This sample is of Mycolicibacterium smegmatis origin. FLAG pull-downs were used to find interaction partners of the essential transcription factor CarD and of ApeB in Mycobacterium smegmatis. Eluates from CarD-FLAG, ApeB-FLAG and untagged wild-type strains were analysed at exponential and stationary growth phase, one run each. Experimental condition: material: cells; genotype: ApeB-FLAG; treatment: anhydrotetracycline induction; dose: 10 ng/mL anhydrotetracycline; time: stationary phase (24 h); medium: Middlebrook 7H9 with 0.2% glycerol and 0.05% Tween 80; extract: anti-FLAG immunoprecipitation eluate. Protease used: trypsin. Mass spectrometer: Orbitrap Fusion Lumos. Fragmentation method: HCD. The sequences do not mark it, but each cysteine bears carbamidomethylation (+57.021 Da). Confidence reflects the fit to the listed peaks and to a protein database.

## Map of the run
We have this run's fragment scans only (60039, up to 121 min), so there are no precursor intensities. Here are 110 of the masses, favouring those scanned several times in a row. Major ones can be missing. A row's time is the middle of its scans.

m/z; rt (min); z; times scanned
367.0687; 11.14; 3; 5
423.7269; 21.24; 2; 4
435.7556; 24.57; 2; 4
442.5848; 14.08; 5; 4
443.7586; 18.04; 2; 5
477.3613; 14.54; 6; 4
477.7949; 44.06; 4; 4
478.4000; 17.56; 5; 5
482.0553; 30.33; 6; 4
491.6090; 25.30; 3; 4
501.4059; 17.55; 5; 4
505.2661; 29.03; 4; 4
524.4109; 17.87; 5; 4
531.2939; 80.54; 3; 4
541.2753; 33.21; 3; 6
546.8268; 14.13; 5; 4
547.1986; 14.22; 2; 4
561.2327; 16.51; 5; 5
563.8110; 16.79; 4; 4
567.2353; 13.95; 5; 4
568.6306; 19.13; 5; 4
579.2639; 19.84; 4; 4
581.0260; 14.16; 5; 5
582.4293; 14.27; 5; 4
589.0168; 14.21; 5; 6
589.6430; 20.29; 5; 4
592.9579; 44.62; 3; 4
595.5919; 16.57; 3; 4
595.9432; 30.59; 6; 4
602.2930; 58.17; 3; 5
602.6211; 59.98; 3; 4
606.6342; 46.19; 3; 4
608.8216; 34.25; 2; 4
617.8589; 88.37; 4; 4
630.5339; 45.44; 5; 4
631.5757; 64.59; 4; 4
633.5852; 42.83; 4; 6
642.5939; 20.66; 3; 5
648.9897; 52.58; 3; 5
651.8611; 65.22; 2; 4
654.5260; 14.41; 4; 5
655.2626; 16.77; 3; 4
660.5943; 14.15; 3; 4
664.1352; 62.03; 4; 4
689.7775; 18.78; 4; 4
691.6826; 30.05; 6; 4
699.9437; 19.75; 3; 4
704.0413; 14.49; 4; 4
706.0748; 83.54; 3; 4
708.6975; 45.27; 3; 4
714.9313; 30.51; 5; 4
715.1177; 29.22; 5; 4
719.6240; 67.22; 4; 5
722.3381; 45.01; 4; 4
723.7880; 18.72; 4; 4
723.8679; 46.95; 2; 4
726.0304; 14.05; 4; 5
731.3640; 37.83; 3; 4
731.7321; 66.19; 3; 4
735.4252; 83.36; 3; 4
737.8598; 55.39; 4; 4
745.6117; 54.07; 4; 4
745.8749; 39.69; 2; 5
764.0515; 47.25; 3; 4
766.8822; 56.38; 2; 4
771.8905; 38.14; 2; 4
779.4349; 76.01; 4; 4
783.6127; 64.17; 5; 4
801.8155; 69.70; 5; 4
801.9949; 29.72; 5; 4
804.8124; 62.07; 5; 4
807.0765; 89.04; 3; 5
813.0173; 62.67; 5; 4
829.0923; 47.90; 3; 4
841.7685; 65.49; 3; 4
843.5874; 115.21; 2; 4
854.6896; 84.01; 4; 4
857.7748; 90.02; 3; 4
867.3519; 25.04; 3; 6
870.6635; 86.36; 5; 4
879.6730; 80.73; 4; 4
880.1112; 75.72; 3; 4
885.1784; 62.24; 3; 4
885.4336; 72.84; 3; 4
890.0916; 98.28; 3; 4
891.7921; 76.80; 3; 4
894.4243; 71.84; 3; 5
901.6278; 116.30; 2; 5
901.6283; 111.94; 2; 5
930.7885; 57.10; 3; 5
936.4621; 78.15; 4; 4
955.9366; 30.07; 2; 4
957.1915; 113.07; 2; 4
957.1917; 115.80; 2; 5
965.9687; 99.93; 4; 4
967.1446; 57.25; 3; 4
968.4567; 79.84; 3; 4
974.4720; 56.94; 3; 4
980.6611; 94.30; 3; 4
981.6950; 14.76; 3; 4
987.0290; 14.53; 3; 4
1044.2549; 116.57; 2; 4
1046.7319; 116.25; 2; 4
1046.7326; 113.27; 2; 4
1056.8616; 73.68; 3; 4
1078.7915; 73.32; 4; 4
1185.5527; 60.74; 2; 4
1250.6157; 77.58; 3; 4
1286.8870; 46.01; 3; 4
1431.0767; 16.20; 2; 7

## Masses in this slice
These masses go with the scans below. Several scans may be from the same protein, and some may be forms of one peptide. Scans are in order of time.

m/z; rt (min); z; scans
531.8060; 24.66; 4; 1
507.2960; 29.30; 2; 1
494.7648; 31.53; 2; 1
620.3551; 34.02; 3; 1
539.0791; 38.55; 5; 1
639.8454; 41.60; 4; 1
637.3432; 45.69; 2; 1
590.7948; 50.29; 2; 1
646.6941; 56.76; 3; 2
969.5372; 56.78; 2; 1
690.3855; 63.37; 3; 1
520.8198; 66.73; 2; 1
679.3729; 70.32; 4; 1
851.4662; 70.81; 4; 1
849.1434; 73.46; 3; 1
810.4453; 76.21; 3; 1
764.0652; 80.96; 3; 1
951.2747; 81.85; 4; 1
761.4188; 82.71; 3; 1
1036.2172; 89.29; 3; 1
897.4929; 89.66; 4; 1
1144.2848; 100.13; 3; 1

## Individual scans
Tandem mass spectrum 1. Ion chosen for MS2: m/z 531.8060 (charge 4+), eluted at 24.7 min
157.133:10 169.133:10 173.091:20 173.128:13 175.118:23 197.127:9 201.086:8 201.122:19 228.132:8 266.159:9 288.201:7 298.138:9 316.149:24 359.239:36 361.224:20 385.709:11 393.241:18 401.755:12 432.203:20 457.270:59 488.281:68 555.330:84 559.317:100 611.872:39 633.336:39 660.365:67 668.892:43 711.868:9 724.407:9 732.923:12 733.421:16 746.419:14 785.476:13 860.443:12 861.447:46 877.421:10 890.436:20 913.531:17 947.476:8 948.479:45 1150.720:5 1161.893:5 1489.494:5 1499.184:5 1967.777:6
Best match: HKVAVLHQPVLNQTAEAIR
Certainty: 0.99
Fragment assignments:
169.13: int(PV-CO)
173.09: int(TA)
175.12: y1
197.13: int(PV)
201.09: int(AE)
228.13: int(LN)
266.16: b2
288.20: y2
359.24: y3
385.71: y7-H2O²⁺
393.24: b7²⁺
457.27: b8²⁺
488.28: y4
555.33: b10²⁺
559.32: y5
611.87: b11²⁺
660.37: y6
668.89: b12²⁺
724.41: b13-NH3²⁺
732.92: b13²⁺
733.42: b13²⁺ isotope
785.48: b7
913.53: b8

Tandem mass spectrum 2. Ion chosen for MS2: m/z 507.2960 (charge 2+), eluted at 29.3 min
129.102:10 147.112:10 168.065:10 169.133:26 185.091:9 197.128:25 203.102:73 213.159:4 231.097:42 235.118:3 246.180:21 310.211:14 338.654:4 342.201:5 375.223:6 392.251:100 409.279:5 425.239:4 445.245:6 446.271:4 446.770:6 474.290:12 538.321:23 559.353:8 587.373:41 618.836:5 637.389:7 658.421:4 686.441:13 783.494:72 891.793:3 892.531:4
Best match: TEPVIVEVK
Certainty: 0.99
Fragment assignments:
129.10: y1-H2O
147.11: y1
169.13: int(PV-CO)
197.13: int(PV)
203.10: a2
213.16: int(VI)
231.10: b2
246.18: y2
310.21: int(PVI)
342.20: int(IVE)
375.22: y3
392.25: y7²⁺
409.28: int(PVIV)
474.29: y4
538.32: int(PVIVE)
587.37: y5
637.39: int(PVIVEV)
686.44: y6
783.49: y7

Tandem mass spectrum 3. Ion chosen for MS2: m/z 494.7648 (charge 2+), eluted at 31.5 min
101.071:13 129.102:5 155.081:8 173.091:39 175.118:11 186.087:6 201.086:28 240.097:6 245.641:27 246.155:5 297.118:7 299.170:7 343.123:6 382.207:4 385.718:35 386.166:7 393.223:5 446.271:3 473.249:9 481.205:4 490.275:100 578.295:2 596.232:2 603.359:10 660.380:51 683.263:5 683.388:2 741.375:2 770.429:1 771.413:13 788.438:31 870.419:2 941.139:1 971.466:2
Best match: AEQGLPFAR
Certainty: 0.99
Fragment assignments:
101.07: imm Q
173.09: a2
175.12: y1
186.09: int(QG)
201.09: b2
245.64: y4²⁺
246.16: y2
299.17: int(QGL)
386.17: b4
393.22: y3
473.25: y4-NH3
490.28: y4
578.30: b6-H2O
603.36: y5
660.38: y6
771.41: y7-NH3
788.44: y7
Probable second peptide in the scan: CLKAPILSDSSCK (3+), giving y4 481.21, y5 596.23, y6 683.26, b6 683.39

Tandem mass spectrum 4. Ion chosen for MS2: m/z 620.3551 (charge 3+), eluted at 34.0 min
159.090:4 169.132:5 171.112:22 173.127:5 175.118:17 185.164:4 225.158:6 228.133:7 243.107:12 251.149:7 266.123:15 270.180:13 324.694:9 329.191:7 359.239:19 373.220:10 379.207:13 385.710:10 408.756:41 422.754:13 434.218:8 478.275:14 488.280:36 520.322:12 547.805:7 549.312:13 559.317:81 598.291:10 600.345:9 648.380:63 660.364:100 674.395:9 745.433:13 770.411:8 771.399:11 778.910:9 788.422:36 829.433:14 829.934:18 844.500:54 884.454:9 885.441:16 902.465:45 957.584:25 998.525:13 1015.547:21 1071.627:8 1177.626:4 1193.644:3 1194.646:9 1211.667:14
Relative to scan 1, the neutral mass is about 265.15 Da lighter. Shared peaks include that scan's y1, y3, y4, y5 and y6. Moved by the same mass, divided by the ion's charge: that scan's b7 to 520.32 (b5 here), b8 to 648.38 (b6 here), b8²⁺ to 324.69 (b6²⁺ here), b10²⁺ to 422.75 (b8²⁺ here), b13²⁺ to 600.35 (b11²⁺ here).
Best match: VAVLHQPVLNQTAEAIR
Certainty: 0.99
Fragment assignments:
171.11: b2
175.12: y1
228.13: int(LN)
243.11: int(NQ)
251.15: int(LH)
266.12: int(HQ)
270.18: b3
324.69: b6²⁺
359.24: y3
373.22: b7²⁺
379.21: int(LHQ)
385.71: y7-H2O²⁺
422.75: b8²⁺
478.28: int(VLHQ)
488.28: y4
520.32: b5
559.32: y5
600.35: b11²⁺
648.38: b6
660.36: y6
745.43: b7
770.41: y7-H2O
771.40: y7-NH3
788.42: y7
844.50: b8
884.45: y8-H2O
885.44: y8-NH3
902.47: y8
957.58: b9
998.53: y9-NH3
1015.55: y9
1071.63: b10
1194.65: y11-NH3
1211.67: y11

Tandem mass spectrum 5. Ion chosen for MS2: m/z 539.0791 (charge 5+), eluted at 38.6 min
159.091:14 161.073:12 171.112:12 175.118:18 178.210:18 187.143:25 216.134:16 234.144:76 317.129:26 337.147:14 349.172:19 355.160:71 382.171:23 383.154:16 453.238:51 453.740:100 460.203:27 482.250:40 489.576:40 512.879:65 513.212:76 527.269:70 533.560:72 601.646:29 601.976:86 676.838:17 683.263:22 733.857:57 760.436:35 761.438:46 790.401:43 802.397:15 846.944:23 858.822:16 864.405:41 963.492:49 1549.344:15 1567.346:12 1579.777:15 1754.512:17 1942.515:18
Best match: GMQIGLDGVQLLGGHGYTKEHPVER
Certainty: 0.90
Fragment assignments:
161.07: a2
175.12: y1
317.13: b3
489.58: y13³⁺
527.27: y14³⁺
676.84: y11²⁺
733.86: y13²⁺
790.40: y14²⁺
846.94: y15²⁺
963.49: b19²⁺
1579.78: y14

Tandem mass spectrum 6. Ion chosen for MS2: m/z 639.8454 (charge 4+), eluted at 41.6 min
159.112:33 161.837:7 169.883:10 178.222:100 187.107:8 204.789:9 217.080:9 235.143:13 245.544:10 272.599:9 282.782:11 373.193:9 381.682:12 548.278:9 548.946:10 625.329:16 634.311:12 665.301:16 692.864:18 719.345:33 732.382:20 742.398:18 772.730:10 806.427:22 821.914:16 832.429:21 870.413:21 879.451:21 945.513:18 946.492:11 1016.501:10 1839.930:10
Best match: KLGADKGMQIGLDGVQLLGGHGYTK
Certainty: 0.60
Fragment assignments:
692.86: b14²⁺
719.35: y7
742.40: b15²⁺
806.43: b16²⁺
832.43: y8
945.51: y9

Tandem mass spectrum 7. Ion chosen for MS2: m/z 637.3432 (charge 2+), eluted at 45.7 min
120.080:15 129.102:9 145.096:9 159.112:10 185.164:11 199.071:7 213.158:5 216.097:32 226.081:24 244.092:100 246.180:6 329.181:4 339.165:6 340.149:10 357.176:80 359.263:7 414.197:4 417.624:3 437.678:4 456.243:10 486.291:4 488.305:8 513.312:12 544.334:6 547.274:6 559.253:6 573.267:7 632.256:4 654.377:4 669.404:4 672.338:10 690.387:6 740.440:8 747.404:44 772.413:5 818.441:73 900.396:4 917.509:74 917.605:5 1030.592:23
Best match: NEIVAGMAEIVK
Certainty: 0.99
Fragment assignments:
129.10: y1-H2O
185.16: int(IV-CO)
213.16: int(IV)
216.10: a2
226.08: b2-H2O
244.09: b2
246.18: y2
329.18: a3
339.17: b3-H2O
340.15: b3-NH3
357.18: b3
359.26: y3
456.24: b4
488.31: y4
690.39: y6
747.40: y7
818.44: y8
917.51: y9
1030.59: y10

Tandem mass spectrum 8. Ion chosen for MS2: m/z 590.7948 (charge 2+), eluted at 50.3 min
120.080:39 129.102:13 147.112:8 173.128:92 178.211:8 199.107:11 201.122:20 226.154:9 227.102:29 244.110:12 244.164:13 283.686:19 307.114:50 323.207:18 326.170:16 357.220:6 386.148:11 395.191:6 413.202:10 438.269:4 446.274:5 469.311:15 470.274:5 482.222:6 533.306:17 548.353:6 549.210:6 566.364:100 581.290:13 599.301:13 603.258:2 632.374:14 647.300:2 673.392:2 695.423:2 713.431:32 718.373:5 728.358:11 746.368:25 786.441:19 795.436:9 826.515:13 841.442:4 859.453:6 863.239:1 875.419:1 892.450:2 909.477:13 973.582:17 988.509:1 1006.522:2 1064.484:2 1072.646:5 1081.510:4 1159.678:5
Best match: no peptide assigned

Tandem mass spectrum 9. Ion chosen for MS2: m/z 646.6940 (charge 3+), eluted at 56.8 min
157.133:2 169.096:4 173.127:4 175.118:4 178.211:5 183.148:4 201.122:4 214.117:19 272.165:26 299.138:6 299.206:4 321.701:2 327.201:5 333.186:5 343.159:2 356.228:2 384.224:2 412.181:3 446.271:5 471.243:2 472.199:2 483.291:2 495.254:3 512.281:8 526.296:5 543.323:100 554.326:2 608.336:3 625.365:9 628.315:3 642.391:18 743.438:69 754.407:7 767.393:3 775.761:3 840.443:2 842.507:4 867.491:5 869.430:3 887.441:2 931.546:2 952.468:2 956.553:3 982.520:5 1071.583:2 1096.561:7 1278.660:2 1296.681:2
Best match: AAALGQIELDNVTVPLSAR
Certainty: 0.99
Fragment assignments:
173.13: int(VT-CO)
175.12: y1
201.12: int(VT)
214.12: b3
272.17: y5²⁺
299.21: a4
321.70: y6²⁺
327.20: b4
333.19: y3
343.16: int(LDN)
356.23: a5
384.22: b5
446.27: y4
471.24: int(IELD)
472.20: int(ELDN)
495.25: b6-NH3
512.28: b6
526.30: y5-NH3
543.32: y5
608.34: b7-NH3
625.37: b7
642.39: y6
743.44: y7
754.41: b8
842.51: y8
867.49: b9
956.55: y9
982.52: b10
1071.58: y10
1096.56: b11
1278.66: b13-H2O
1296.68: b13

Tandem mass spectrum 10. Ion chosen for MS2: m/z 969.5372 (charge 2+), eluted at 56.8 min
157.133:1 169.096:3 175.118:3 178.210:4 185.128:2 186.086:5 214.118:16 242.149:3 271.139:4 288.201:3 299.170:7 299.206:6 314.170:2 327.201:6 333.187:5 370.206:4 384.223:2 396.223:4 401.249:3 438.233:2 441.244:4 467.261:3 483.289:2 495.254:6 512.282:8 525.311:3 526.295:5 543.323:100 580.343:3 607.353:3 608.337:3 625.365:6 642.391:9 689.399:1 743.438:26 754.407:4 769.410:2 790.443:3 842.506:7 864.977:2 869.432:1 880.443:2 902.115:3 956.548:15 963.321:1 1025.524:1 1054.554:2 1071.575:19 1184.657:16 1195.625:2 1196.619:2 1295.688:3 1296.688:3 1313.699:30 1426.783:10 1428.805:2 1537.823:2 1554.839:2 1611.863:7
The same neutral mass as scan 9, at another charge and at about the same time. Shared peaks include scan 9's y1, y3, y5, y6, y7, y8, y9 and y10.
Best match: AAALGQIELDNVTVPLSAR
Certainty: 0.99
Fragment assignments:
157.13: int(AL-CO)
175.12: y1
185.13: int(AL)
186.09: int(GQ)
214.12: b3
242.15: int(QI)
299.17: int(LGQ)
299.21: a4
327.20: b4
333.19: y3
370.21: int(ALGQ)
384.22: b5
495.25: b6-NH3
512.28: b6
525.31: y5-H2O
526.30: y5-NH3
543.32: y5
607.35: b7-H2O
608.34: b7-NH3
625.37: b7
642.39: y6
743.44: y7
754.41: b8
769.41: y14-NH3²⁺
842.51: y8
956.55: y9
1054.55: y10-NH3
1071.58: y10
1184.66: y11
1195.63: b12
1196.62: b12 isotope
1295.69: y12-H2O
1296.69: y12-H2O isotope
1313.70: y12
1426.78: y13
1537.82: y14-NH3
1554.84: y14
1611.86: y15

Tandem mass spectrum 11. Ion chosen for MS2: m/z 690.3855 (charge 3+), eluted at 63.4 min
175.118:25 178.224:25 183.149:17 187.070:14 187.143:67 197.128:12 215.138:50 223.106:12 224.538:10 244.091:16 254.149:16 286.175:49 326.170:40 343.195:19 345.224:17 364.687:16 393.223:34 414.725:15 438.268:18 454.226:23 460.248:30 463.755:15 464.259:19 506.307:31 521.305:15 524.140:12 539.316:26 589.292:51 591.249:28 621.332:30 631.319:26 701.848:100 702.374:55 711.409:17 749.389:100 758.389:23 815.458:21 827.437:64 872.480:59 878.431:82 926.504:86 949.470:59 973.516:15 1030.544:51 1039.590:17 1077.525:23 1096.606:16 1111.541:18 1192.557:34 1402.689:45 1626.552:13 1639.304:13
Best match: VDRPYPVVIGTGLLEDLGR
Certainty: 0.99
Fragment assignments:
175.12: y1
345.22: y3
364.69: b6²⁺
460.25: y4
463.76: b8²⁺
589.29: y5
631.32: b5
702.37: y6
815.46: y7
827.44: b7
872.48: y8
926.50: b8
973.52: y9
1030.54: y10
1039.59: b9
1096.61: b10
Probable second peptide in the scan: TIAVTALPLDQAEGADIFAR (3+), giving b2 215.14, b3 286.18, y3 393.22, y4 506.31, y5 621.33, y7 749.39, y8 878.43, y9 949.47, y10 1077.53, y11 1192.56, y13 1402.69

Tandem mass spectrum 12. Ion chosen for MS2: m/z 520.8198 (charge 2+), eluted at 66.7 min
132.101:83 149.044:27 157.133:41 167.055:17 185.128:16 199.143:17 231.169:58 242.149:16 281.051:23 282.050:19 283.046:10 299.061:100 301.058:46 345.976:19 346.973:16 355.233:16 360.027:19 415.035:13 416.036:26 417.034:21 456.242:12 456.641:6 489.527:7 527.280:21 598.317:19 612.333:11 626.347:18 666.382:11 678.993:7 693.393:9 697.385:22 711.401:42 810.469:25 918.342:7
Best match: AIGIAEGVVVI
Certainty: 0.99
Fragment assignments:
132.10: y1
157.13: a2
185.13: b2
231.17: y2
242.15: b3
355.23: b4
612.33: b7
693.39: b8-H2O
711.40: b8
810.47: b9

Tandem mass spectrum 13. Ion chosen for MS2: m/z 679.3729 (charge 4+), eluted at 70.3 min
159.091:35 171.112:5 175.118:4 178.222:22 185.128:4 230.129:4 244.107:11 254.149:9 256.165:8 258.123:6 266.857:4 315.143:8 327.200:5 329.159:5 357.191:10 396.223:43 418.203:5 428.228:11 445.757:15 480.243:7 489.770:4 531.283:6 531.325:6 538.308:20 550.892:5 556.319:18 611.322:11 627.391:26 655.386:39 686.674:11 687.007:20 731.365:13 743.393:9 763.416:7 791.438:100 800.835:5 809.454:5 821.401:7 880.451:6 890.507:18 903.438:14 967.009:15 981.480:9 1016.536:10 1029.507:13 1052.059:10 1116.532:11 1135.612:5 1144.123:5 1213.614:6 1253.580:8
Best match: LGWAALAVGTSHAVLDYVVPYVKER
Certainty: 0.90
Fragment assignments:
159.09: imm W
171.11: b2
175.12: y1
185.13: int(AL)
230.13: int(WA-CO)
244.11: int(GW)
256.17: int(AAL)
258.12: int(WA)
315.14: int(GWA)
327.20: int(AALA)
329.16: int(WAA)
357.19: b3
396.22: y6²⁺
428.23: b4
445.76: y7²⁺
531.33: y4
791.44: y6
890.51: y7
967.01: y17²⁺
1016.54: y18²⁺
1052.06: y19²⁺
1135.61: y9-NH3
1144.12: y21²⁺

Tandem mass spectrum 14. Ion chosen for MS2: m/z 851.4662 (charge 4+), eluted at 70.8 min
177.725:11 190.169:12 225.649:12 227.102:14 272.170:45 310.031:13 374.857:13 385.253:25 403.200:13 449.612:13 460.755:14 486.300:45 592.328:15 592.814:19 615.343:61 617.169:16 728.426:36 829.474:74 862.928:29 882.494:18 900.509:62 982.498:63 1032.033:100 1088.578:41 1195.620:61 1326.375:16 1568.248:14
Best match: TGINTDAGKNLVGAFHQPAAVLVDLATLETLPR
Certainty: 0.90
Fragment assignments:
272.17: y2
385.25: y3
486.30: y4
592.81: b12²⁺
615.34: y5
728.43: y6
829.47: y7
862.93: b17²⁺
882.49: y8-H2O
900.51: y8
982.50: b20²⁺
1032.03: b21²⁺
1088.58: b22²⁺
1195.62: b24²⁺

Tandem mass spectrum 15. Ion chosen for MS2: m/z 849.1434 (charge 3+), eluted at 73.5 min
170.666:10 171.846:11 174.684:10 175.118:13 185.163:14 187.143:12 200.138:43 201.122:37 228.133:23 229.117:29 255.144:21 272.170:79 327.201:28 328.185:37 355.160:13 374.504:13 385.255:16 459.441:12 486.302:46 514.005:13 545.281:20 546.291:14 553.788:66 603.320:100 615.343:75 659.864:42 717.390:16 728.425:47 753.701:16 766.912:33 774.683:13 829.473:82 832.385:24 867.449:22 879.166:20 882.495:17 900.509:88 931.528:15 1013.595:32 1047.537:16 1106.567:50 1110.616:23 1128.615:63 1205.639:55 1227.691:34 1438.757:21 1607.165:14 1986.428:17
Against scan 14, this peptide measures about 857.43 Da lighter. The peaks in common include scan 14's y2, y3, y4, y5, y6, y7 and y8. Shifted by that mass, divided by the ion's charge: scan 14's b20²⁺ to 553.79 (b11²⁺ here), b21²⁺ to 603.32 (b12²⁺ here), b22²⁺ to 659.86 (b13²⁺ here), b24²⁺ to 766.91 (b15²⁺ here).
Best match: NLVGAFHQPAAVLVDLATLETLPR
Certainty: 0.99
Fragment assignments:
175.12: y1
200.14: a2
201.12: int(DL-CO)
228.13: b2
229.12: int(DL)
255.14: y2-NH3
272.17: y2
327.20: b3
328.19: int(LVD)
385.26: y3
486.30: y4
545.28: b11-NH3²⁺
553.79: b11²⁺
603.32: b12²⁺
615.34: y5
659.86: b13²⁺
728.43: y6
766.91: b15²⁺
829.47: y7
867.45: b8
882.50: y8-H2O
900.51: y8
1013.60: y9
1106.57: b11
1110.62: y10-H2O
1128.62: y10
1205.64: b12
1227.69: y11

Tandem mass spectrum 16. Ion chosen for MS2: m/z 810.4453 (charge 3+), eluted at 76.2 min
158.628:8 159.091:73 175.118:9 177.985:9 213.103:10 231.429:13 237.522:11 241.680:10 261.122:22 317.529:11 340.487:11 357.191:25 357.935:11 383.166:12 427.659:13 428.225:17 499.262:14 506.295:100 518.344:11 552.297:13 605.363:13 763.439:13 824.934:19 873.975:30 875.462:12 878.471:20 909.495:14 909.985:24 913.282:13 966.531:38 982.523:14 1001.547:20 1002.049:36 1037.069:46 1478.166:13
Against scan 13, this peptide measures about 285.15 Da lighter. Recurring here: scan 13's b3 and b4. Moved by the same mass, divided by the ion's charge: that scan's y6 to 506.30 (y4 here), y7 to 605.36 (y5 here), y18²⁺ to 873.98 (y16²⁺ here), y19²⁺ to 909.50 (y17²⁺ here), y21²⁺ to 1001.55 (y19²⁺ here).
Best match: LGWAALAVGTSHAVLDYVVPYVK
Certainty: 0.90
Fragment assignments:
159.09: imm W
261.12: int(PY)
357.19: b3
383.17: int(GTSH)
428.23: b4
499.26: b5
506.30: y4
605.36: y5
873.98: y16²⁺
909.50: y17²⁺
982.52: y8
1001.55: y19²⁺
1002.05: b20-H2O²⁺
1037.07: y20²⁺

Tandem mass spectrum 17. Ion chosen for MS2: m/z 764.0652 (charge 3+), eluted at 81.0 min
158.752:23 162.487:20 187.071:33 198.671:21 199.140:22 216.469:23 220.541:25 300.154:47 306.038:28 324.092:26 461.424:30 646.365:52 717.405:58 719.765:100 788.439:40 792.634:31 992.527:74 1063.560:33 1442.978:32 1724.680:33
Best match: DALVSLGGGAATDVAGFAAATWLR
Certainty: 0.90
Fragment assignments:
187.07: b2
300.15: b3
646.37: y5
717.41: y6
788.44: y7
992.53: y9
1063.56: y10

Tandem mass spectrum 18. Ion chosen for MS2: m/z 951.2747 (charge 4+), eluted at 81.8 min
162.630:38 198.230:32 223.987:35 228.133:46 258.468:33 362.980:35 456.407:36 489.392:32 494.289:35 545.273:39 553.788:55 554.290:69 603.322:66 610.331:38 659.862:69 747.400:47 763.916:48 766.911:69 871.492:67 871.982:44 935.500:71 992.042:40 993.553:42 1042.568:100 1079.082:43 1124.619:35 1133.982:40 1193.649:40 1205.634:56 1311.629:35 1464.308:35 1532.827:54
Best match: NLVGAFHQPAAVLVDLATLETLPRNEIVAGMAEIVK via the M+2 peak
Certainty: 0.90
Fragment assignments:
228.13: b2
545.27: b11-NH3²⁺
553.79: b11²⁺
554.29: b11²⁺ isotope
603.32: b12²⁺
659.86: b13²⁺
747.40: y7
763.92: y14²⁺
766.91: b15²⁺
935.50: y17²⁺
992.04: y18²⁺
1042.57: y19²⁺
1205.63: b12

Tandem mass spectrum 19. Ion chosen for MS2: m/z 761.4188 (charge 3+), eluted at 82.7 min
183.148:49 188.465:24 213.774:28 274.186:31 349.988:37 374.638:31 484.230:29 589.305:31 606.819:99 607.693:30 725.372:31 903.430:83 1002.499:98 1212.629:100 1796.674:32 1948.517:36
Best match: TATDIGLALITPIVGQEWLDR
Certainty: 0.60
Fragment assignments:
589.31: y4
606.82: y10²⁺
725.37: b8-H2O
903.43: y7
1002.50: y8
1212.63: y10

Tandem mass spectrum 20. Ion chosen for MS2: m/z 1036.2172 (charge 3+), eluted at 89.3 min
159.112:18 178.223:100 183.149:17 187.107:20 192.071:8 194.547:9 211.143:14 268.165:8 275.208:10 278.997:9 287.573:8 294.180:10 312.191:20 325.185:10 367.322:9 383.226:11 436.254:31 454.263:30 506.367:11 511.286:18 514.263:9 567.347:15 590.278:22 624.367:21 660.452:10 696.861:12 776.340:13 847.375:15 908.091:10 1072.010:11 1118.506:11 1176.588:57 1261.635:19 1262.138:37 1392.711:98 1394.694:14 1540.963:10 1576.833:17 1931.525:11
Best match: SVLTALGLPITYDADALPQLLEYMAGDKK
Certainty: 0.60
Fragment assignments:
159.11: a2
183.15: int(LP-CO)
187.11: b2
211.14: int(LP)
268.17: int(GLP)
275.21: y2
294.18: int(PIT-H2O)
312.19: int(PIT)
383.23: b4-H2O
454.26: b5-H2O
567.35: b6-H2O
590.28: int(PITYD)
624.37: b7-H2O
696.86: y12²⁺
1176.59: y21²⁺
1261.64: y23²⁺
1262.14: y23²⁺ isotope
1392.71: y12
1576.83: y14

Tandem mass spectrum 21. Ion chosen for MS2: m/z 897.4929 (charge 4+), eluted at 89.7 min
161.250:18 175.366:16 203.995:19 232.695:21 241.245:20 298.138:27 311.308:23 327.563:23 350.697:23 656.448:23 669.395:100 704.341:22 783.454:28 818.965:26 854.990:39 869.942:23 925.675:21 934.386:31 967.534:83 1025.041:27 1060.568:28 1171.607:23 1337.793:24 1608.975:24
Best match: AGFIADPVILDLIEADPEAAIDPTGSVLPELIRR
Certainty: 0.60
Fragment assignments:
298.14: int(PEA)
669.40: y12²⁺
783.45: y14²⁺
818.97: y15²⁺
967.53: y18²⁺
1025.04: y19²⁺
1060.57: y20²⁺
1337.79: y12

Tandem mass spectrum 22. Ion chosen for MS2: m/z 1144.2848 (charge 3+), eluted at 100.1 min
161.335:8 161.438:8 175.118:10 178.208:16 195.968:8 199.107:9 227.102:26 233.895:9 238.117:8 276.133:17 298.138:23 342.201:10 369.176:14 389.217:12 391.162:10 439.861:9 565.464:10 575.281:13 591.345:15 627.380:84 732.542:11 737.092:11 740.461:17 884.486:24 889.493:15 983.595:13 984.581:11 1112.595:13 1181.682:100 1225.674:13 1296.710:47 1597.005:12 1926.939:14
Best match: AGFIADPVILDLIEADPEAAIDPTGSVLPELIR
Certainty: 0.90
Fragment assignments:
175.12: y1
199.11: int(PT)
227.10: int(PE)
276.13: b3
298.14: int(PEA)
342.20: int(ILD)
369.18: int(PEAA)
389.22: b4
575.28: b6
591.35: y11²⁺
627.38: y5
740.46: y6
884.49: b9
1112.60: b11
1181.68: y11
1225.67: b12
1296.71: y12

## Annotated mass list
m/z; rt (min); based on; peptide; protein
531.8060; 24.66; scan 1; HKVAVLHQPVLNQTAEAIR; aroB
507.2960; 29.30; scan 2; TEPVIVEVK; aroB
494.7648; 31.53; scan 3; AEQGLPFAR; fadE24
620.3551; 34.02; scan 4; VAVLHQPVLNQTAEAIR; aroB
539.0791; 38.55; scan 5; GMQIGLDGVQLLGGHGYTKEHPVER; fadE24
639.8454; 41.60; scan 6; KLGADKGMQIGLDGVQLLGGHGYTK (uncertain); fadE24, if the peptide is right
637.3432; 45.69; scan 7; NEIVAGMAEIVK; aroB
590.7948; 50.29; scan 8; no label; -
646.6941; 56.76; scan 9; AAALGQIELDNVTVPLSAR; fadE24
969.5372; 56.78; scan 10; AAALGQIELDNVTVPLSAR; fadE24
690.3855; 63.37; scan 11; VDRPYPVVIGTGLLEDLGR; aroB
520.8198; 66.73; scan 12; AIGIAEGVVVI; fadE24
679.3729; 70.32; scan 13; LGWAALAVGTSHAVLDYVVPYVKER; fadE24
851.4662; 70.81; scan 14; TGINTDAGKNLVGAFHQPAAVLVDLATLETLPR; aroB
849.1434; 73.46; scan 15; NLVGAFHQPAAVLVDLATLETLPR; aroB
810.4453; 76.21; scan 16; LGWAALAVGTSHAVLDYVVPYVK; fadE24
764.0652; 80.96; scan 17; DALVSLGGGAATDVAGFAAATWLR; aroB
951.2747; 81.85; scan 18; NLVGAFHQPAAVLVDLATLETLPRNEIVAGMAEIVK via the M+2 peak; aroB
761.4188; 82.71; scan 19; TATDIGLALITPIVGQEWLDR (uncertain); fadE24, if the peptide is right
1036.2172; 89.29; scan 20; SVLTALGLPITYDADALPQLLEYMAGDKK (uncertain); aroB, if the peptide is right
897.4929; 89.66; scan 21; AGFIADPVILDLIEADPEAAIDPTGSVLPELIRR (uncertain); aroB, if the peptide is right
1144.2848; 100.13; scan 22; AGFIADPVILDLIEADPEAAIDPTGSVLPELIR; aroB

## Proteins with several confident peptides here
- Scans 1, 2, 4, 7, 11, 14, 15, 17, 18 and 22: 10 peptides of 3-dehydroquinate synthase (aroB, I7G891). These scans cover residues 2-29, 35-53, 96-119 and 142-219 of its 377 residues. Scans 20 and 21 may belong here too.
- Scans 3, 5, 9, 10, 12, 13 and 16: 6 peptides of Acyl-CoA dehydrogenase (fadE24, I7FZC5). These scans cover residues 303-321, 341-365, 403-411, 424-448 and 455-465 of its 465 residues. Scans 6 and 19 may belong here too.